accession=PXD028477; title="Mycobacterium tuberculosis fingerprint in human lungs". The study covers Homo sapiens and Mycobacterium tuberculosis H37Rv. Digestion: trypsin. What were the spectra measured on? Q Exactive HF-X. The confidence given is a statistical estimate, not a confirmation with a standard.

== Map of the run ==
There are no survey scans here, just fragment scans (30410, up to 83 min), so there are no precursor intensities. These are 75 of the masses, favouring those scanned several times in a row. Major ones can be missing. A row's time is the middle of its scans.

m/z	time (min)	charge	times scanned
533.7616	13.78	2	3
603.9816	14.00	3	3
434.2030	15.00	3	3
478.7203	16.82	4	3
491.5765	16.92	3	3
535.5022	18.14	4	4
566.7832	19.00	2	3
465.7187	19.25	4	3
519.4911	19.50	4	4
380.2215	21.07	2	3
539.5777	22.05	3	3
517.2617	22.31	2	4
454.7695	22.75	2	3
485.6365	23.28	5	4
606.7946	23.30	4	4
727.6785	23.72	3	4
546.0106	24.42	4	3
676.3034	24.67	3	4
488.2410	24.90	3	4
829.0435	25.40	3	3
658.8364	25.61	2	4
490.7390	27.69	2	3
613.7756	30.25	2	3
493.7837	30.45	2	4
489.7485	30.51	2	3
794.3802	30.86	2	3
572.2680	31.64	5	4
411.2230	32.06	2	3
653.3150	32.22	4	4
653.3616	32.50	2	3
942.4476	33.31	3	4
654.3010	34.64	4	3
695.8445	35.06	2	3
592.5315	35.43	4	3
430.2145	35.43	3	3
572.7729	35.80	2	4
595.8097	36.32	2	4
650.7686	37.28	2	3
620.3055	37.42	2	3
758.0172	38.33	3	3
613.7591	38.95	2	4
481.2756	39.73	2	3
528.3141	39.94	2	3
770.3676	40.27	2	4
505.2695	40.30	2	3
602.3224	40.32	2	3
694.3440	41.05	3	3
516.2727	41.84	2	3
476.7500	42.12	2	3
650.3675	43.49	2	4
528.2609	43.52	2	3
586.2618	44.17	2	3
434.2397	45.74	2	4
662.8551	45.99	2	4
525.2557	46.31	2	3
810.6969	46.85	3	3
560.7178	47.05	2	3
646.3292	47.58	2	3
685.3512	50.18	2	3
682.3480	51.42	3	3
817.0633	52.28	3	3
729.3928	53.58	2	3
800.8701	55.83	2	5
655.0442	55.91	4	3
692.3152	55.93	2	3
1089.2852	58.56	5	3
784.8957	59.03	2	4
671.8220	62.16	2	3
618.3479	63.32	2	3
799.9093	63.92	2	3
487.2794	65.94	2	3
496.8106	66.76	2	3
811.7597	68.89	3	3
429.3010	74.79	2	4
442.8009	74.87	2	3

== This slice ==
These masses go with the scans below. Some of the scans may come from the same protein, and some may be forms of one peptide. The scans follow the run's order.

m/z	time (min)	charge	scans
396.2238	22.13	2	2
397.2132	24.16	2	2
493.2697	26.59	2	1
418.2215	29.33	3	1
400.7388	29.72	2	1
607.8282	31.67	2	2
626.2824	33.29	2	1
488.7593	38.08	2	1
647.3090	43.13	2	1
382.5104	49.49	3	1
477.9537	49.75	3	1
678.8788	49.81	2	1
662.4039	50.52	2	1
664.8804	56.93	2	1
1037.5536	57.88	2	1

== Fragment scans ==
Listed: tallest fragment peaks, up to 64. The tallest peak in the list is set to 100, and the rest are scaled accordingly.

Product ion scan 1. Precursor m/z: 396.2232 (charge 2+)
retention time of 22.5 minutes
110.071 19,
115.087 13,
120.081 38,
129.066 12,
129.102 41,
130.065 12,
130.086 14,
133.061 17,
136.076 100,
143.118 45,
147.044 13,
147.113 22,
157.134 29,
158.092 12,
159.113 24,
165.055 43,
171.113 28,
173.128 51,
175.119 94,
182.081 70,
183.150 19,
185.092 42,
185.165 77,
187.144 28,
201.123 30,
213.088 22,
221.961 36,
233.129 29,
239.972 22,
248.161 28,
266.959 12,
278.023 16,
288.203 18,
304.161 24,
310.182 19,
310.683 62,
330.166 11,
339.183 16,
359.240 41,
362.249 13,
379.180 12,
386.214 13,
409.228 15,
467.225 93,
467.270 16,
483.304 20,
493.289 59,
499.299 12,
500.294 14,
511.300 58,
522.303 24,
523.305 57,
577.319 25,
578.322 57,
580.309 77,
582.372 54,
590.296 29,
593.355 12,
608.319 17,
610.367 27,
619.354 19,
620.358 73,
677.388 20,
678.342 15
Candidate sequences:
* RGPVTVY, fairly high
Peak labels:
* 136.08 = Imm-Y
* 182.08 = y1
* 483.30 = a5
* 493.29 = b5-H2O
* 511.30 = b5
* 578.32 = y5
* 582.37 = a6
* 610.37 = b6

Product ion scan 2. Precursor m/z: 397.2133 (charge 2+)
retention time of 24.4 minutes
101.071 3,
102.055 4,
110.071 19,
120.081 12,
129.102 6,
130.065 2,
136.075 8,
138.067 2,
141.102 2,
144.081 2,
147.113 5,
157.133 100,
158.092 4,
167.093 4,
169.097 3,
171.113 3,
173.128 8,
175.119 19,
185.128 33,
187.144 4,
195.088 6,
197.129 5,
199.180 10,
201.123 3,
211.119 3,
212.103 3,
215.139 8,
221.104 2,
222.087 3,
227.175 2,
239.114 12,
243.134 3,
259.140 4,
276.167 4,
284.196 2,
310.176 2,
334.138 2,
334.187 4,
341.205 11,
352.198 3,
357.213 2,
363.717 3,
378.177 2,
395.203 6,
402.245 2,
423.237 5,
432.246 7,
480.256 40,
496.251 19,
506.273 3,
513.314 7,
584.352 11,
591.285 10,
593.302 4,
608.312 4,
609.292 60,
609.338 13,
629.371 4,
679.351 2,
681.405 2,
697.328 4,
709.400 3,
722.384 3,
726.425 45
Candidate sequences:
* ALEGFTR, high
Peak labels:
* 102.06 = Imm-E
* 120.08 = Imm-F
* 157.13 = a2
* 158.09 = y1-NH3
* 175.12 = y1
* 185.13 = b2
* 215.14 = internal-LE-CO
* 243.13 = internal-LE
* 259.14 = y2-NH3
* 276.17 = y2
* 334.14 = internal-EGF
* 423.24 = y3
* 480.26 = y4
* 591.29 = y5-H2O
* 722.38 = y6

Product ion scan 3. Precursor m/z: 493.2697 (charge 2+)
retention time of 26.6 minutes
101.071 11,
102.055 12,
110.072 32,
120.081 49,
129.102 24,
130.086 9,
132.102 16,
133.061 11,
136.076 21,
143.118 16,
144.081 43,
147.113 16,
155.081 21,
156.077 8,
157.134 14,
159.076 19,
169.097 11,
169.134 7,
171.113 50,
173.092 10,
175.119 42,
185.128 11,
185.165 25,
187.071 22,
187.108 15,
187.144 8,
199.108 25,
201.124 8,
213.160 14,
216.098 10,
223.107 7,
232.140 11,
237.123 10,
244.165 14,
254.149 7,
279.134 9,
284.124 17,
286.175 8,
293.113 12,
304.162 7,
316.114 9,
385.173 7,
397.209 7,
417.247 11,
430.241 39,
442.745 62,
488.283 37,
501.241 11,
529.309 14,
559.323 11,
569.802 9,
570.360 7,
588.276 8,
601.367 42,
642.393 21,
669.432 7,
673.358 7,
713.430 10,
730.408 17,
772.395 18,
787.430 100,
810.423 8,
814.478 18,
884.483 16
Candidate sequences:
* TPGELAIER, high
Peak labels:
* 102.06 = Imm-E
* 171.11 = a2
* 175.12 = y1
* 199.11 = b2
* 284.12 = internal-PGE
* 304.16 = y2
* 385.17 = b4
* 397.21 = internal-PGEL
* 417.25 = y3
* 442.75 = y8(2+)
* 488.28 = y4
* 601.37 = y5
* 730.41 = y6
* 787.43 = y7
* 884.48 = y8
Probably co-isolated: VATALVPGTR/2 at m/z 492.80, with y4 430.24, y5 529.31, y6 642.39, y7 713.43, y8 814.48

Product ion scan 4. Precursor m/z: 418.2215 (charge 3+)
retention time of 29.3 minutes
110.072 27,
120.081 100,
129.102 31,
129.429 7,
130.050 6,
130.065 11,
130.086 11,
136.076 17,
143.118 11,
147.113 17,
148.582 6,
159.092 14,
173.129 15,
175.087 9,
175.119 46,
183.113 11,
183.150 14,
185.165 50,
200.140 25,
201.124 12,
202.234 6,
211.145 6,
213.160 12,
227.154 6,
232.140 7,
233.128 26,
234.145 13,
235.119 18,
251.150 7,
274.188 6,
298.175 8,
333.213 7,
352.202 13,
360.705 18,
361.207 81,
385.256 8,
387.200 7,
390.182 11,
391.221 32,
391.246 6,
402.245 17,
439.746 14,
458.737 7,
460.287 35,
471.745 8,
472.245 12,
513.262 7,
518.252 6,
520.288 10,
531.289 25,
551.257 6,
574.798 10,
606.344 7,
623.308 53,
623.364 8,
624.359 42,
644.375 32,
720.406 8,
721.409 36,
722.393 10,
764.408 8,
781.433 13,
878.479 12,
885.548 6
Candidate sequences:
* NIM(+15.99)PHLEGLGR, high
Peak labels:
* 110.07 = Imm-H
* 175.12 = y1
* 200.14 = a2
* 232.14 = y2
* 391.22 = y7(2+)
* 402.25 = y4
* 439.75 = y8(2+)
* 513.26 = y9(2+)
* 531.29 = y5
* 644.38 = y6
* 764.41 = y7-NH3
* 781.43 = y7
* 878.48 = y8

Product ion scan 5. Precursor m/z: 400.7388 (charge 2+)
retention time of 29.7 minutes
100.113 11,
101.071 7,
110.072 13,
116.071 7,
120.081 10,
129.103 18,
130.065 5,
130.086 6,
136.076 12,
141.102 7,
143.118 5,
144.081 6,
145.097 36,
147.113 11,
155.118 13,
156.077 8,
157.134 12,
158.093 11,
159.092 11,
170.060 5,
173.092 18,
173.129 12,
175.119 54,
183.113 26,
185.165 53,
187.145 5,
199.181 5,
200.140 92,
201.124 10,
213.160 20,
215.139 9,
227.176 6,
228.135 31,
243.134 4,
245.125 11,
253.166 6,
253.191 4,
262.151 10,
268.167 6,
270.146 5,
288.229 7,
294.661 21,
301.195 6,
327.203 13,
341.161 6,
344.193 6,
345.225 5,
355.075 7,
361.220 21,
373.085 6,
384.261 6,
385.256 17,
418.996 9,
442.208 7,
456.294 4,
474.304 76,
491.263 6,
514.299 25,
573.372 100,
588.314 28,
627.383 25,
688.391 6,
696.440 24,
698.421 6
Candidate sequences: no peptide assigned

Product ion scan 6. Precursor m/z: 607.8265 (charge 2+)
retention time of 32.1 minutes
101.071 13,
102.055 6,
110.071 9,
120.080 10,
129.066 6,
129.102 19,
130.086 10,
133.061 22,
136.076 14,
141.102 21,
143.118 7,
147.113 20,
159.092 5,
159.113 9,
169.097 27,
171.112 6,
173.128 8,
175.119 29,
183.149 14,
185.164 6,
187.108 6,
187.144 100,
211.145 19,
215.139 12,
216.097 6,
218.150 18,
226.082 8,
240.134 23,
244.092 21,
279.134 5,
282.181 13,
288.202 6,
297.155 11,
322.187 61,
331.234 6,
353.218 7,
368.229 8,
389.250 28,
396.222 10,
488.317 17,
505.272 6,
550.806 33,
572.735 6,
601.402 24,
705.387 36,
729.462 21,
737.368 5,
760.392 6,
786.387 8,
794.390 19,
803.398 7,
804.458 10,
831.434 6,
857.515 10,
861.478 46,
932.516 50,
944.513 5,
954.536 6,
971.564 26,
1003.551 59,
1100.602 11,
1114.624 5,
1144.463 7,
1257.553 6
Candidate sequences:
* DQNQQLVTLR, high
Peak labels:
* 101.07 = Imm-Q
* 175.12 = y1
* 216.10 = a2
* 226.08 = b2-H2O
* 244.09 = b2
* 288.20 = y2
* 389.25 = y3
* 488.32 = y4
* 601.40 = y5
* 729.46 = y6
* 857.52 = y7
* 954.54 = y8-NH3
* 971.56 = y8
Probably co-isolated: LPAAGVSLQTTR/2 at m/z 607.35, with b2 211.15, b3 282.18, b4 353.22, y4 505.27, y6 705.39, y7 804.46, y8 861.48, y9 932.52, y10 1003.55, y11 1100.60

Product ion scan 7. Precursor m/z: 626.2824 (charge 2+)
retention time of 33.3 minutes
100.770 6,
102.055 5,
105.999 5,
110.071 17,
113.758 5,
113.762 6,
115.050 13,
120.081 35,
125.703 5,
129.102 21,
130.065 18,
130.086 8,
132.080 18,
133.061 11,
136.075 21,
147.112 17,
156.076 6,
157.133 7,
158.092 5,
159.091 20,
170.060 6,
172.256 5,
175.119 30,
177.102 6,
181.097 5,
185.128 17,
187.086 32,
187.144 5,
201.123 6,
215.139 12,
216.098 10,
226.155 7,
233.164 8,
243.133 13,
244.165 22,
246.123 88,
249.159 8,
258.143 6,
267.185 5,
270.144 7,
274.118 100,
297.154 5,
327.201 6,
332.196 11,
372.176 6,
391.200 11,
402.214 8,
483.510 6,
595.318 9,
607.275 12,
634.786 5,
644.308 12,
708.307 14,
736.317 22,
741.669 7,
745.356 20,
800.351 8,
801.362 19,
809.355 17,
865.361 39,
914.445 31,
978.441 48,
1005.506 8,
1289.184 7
Candidate sequences:
* SWLEETDM(+15.99)PK, high
Peak labels:
* 102.06 = Imm-E
* 129.10 = y1-H2O
* 130.09 = y1-NH3
* 147.11 = y1
* 159.09 = Imm-W
* 226.16 = y2-H2O
* 244.17 = y2
* 246.12 = a2
* 274.12 = b2
* 327.20 = y3-CH4SO
* 372.18 = internal-LEE
* 391.20 = y3
* 607.28 = y5
* 736.32 = y6
* 801.36 = y7-CH4SO
* 865.36 = y7
* 914.45 = y8-CH4SO
* 978.44 = y8

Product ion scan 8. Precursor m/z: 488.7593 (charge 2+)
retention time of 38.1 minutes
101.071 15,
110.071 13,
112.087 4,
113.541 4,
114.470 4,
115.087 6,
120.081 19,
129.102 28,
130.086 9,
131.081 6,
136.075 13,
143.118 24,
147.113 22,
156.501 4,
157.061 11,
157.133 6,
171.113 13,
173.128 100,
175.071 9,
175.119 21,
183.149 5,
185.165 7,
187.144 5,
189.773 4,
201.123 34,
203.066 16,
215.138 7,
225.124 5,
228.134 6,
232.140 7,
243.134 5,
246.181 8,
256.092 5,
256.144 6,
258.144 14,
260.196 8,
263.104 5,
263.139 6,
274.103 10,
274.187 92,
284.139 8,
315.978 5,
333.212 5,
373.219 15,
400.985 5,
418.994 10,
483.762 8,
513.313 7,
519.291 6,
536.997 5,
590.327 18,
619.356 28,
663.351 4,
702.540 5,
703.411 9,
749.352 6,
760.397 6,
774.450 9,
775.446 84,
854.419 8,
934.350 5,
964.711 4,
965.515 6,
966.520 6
Candidate sequences:
* SDALAWSVK, fairly high
Peak labels:
* 129.10 = y1-H2O
* 130.09 = y1-NH3
* 147.11 = y1
* 175.07 = a2
* 203.07 = b2
* 246.18 = y2
* 256.09 = b3-H2O
* 274.10 = b3
* 333.21 = y3
* 519.29 = y4
* 590.33 = y5
* 703.41 = y6
* 774.45 = y7

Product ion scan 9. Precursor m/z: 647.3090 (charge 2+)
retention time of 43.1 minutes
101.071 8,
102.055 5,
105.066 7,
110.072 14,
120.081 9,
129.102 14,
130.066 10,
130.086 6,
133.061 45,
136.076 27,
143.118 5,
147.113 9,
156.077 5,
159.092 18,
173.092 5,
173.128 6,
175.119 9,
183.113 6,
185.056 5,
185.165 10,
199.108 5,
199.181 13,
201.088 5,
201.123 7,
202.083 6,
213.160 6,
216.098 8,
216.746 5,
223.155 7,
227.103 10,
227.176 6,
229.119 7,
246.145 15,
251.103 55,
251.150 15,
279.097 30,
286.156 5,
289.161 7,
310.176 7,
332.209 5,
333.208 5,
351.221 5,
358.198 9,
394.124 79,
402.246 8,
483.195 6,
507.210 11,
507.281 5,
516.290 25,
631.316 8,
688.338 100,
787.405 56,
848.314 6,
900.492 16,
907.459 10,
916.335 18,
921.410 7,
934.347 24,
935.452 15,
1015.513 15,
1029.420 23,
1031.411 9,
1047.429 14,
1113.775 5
Candidate sequences:
* DYDLVGN(+0.98)NLGGR, fairly high
Peak labels:
* 136.08 = Imm-Y
* 175.12 = y1
* 185.17 = internal-LV-CO
* 201.12 = internal-DL-CO
* 213.16 = internal-LV
* 229.12 = internal-DL
* 251.10 = a2
* 279.10 = b2
* 289.16 = y3
* 394.12 = b3
* 402.25 = y4
* 507.21 = b4
* 516.29 = y5
* 631.32 = y6
* 688.34 = y7
* 787.41 = y8
* 900.49 = y9
* 1015.51 = y10

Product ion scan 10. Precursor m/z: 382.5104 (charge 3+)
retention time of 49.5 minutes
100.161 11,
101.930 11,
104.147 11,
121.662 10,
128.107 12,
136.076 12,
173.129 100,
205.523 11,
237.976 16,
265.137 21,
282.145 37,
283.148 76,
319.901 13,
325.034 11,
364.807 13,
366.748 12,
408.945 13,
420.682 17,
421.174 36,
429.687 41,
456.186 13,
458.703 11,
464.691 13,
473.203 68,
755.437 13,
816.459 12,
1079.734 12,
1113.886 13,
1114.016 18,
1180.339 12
Candidate sequences: unknown

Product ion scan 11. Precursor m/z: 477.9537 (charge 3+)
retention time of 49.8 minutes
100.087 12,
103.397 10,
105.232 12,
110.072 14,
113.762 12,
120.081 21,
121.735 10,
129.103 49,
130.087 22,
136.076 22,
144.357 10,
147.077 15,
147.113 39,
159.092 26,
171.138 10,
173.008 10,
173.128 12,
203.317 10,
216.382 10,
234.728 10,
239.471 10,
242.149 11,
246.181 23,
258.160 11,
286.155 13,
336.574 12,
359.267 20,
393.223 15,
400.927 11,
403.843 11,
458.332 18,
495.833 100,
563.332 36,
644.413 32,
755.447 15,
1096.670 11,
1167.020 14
Candidate sequences:
* ALHALGPQWVLVK, high
Peak labels:
* 110.07 = Imm-H
* 129.10 = y1-H2O
* 130.09 = y1-NH3
* 147.11 = y1
* 159.09 = Imm-W
* 242.15 = internal-ALG
* 246.18 = y2
* 359.27 = y3
* 393.22 = b4
* 458.33 = y4
* 563.33 = b6
* 644.41 = y5
* 755.45 = y6-NH3

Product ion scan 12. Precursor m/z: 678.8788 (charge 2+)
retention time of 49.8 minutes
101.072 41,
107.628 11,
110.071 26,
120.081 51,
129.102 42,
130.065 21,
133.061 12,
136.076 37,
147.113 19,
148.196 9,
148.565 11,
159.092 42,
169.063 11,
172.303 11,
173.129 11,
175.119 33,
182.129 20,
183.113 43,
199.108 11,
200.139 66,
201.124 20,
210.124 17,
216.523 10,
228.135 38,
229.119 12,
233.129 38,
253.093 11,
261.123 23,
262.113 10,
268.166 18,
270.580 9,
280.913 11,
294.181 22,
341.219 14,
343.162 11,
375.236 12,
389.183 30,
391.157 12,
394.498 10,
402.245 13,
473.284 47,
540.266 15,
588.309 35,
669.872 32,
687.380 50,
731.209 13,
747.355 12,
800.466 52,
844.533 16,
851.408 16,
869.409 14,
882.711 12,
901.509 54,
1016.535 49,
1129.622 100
Candidate sequences:
* QVLDTLVDAGVAR, high
Peak labels:
* 101.07 = a1
* 175.12 = y1
* 200.14 = a2
* 201.12 = internal-LD-CO
* 210.12 = b2-H2O
* 228.14 = b2
* 229.12 = internal-LD
* 341.22 = b3
* 343.16 = internal-VDAG
* 402.25 = y4
* 473.28 = y5
* 540.27 = b5-NH3
* 588.31 = y6
* 669.87 = precursor-H2O(2+)
* 687.38 = y7
* 800.47 = y8
* 901.51 = y9
* 1016.54 = y10
* 1129.62 = y11

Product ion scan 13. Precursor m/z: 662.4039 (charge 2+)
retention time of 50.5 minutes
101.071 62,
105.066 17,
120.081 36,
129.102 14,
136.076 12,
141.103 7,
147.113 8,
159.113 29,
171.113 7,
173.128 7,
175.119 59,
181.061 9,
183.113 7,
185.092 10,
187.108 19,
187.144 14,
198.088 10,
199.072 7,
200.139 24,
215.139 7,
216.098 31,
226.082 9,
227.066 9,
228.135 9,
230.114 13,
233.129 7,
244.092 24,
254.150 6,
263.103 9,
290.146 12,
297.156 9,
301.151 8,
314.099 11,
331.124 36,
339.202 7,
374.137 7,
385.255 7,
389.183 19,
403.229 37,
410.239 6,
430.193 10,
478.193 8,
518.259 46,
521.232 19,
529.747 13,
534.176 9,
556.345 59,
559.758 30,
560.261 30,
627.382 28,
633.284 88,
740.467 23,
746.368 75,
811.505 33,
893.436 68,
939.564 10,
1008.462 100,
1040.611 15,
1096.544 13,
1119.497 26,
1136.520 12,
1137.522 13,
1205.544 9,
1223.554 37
Candidate sequences:
* IGITQALAPGLAAK, fairly high
Peak labels:
* 101.07 = Imm-Q
* 129.10 = y1-H2O
* 147.11 = y1
* 171.11 = b2
* 200.14 = y2-H2O
* 556.35 = y6
* 627.38 = y7
* 740.47 = y8
* 811.51 = y9
* 939.56 = y10
* 1040.61 = y11
Probably co-isolated: VSQDFLDDLDR/2 at m/z 661.81, with y1 175.12, b2 187.11, y2 290.15, y3 403.23, b4 430.19, y4 518.26, y5 633.28, y6 746.37, y7 893.44, y8 1008.46, y9 1136.52, y10 1223.55

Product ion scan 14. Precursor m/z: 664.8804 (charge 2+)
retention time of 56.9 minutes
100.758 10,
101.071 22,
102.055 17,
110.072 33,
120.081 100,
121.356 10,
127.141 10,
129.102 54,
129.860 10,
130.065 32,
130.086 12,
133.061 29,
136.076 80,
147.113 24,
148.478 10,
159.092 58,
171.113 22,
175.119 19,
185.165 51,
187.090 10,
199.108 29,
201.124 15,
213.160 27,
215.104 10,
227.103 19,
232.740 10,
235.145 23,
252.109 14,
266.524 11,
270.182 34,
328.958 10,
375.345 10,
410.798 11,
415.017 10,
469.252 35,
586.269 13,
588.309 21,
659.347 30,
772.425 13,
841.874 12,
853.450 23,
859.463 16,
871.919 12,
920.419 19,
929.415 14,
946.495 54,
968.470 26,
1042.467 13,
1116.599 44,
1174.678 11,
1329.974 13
Candidate sequences:
* VIGLSSIAGIAGN(+0.98)R, fairly high
Peak labels:
* 175.12 = y1
* 185.17 = a2
* 213.16 = b2
* 270.18 = b3
* 588.31 = y6
* 659.35 = y7
* 772.43 = y8
* 859.46 = y9
* 946.50 = y10
* 1116.60 = y12

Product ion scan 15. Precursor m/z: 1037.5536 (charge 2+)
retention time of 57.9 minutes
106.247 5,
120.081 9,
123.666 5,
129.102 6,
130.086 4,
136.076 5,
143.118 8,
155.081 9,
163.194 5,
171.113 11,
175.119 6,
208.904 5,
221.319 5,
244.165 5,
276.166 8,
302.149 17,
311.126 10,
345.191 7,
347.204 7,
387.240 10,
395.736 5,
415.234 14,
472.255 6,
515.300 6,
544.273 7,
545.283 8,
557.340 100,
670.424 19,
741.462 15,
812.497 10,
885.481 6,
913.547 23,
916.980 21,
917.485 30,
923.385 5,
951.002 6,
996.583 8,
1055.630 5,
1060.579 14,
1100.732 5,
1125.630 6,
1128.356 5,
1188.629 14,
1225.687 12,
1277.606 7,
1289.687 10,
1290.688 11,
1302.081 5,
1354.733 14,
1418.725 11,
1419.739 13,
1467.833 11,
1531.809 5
Candidate sequences:
* AVAPGFIETQM(+15.99)TAAIPLATR, high
Peak labels:
* 120.08 = Imm-F
* 143.12 = a2
* 155.08 = internal-PG
* 171.11 = b2
* 175.12 = y1
* 276.17 = y2
* 302.15 = internal-PGF
* 347.20 = y3
* 415.23 = internal-PGFI
* 544.27 = internal-PGFIE
* 557.34 = y5
* 670.42 = y6
* 741.46 = y7
* 812.50 = y8
* 913.55 = y9
* 916.98 = y17(2+)
* 917.49 = y17(2+) isotope
* 996.58 = y10-CH4SO
* 1060.58 = y10
* 1188.63 = y11
* 1225.69 = y12-CH4SO
* 1289.69 = y12
* 1290.69 = y12 isotope
* 1354.73 = y13-CH4SO
* 1418.73 = y13
* 1419.74 = y13 isotope
* 1531.81 = y14

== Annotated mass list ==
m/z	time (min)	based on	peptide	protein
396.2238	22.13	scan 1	RGPVTVY	dapD
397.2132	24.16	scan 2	ALEGFTR	fabG4
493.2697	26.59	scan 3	TPGELAIER	ftsH
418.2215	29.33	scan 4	NIM(+15.99)PHLEGLGR	dhaA
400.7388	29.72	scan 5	unknown	-
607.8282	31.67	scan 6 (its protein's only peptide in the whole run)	DQNQQLVTLR	ahpE (rests on one peptide)
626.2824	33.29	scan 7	SWLEETDM(+15.99)PK	dhaA
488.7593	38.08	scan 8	SDALAWSVK	Rv1265
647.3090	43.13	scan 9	DYDLVGN(+0.98)NLGGR	fabG4
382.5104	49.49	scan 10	unknown	-
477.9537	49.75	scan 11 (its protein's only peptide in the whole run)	ALHALGPQWVLVK	thiD (rests on one peptide)
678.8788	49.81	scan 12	QVLDTLVDAGVAR	Rv1265
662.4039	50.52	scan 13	IGITQALAPGLAAK	fabG4
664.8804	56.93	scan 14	VIGLSSIAGIAGN(+0.98)R	fabG4
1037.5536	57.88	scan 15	AVAPGFIETQM(+15.99)TAAIPLATR	fabG4

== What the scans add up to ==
- Scans 2, 9, 13, 14 and 15: 5 peptides of 3-oxoacyl-[acyl-carrier-protein] reductase [NADH] (fabG4, I6Y778). These scans cover residues 67-78, 140-146, 342-355, 368-381 and 387-406 of its 454 residues.
- Scans 4 and 7: 2 peptides of Haloalkane dehalogenase 3 (dhaA, P9WMR9). These scans cover residues 48-58 and 230-239 of its 300 residues.
- Scans 8 and 12: 2 peptides of Uncharacterized protein Rv1265 (Rv1265, P9WM49). These scans cover residues 171-183 and 186-194 of its 226 residues.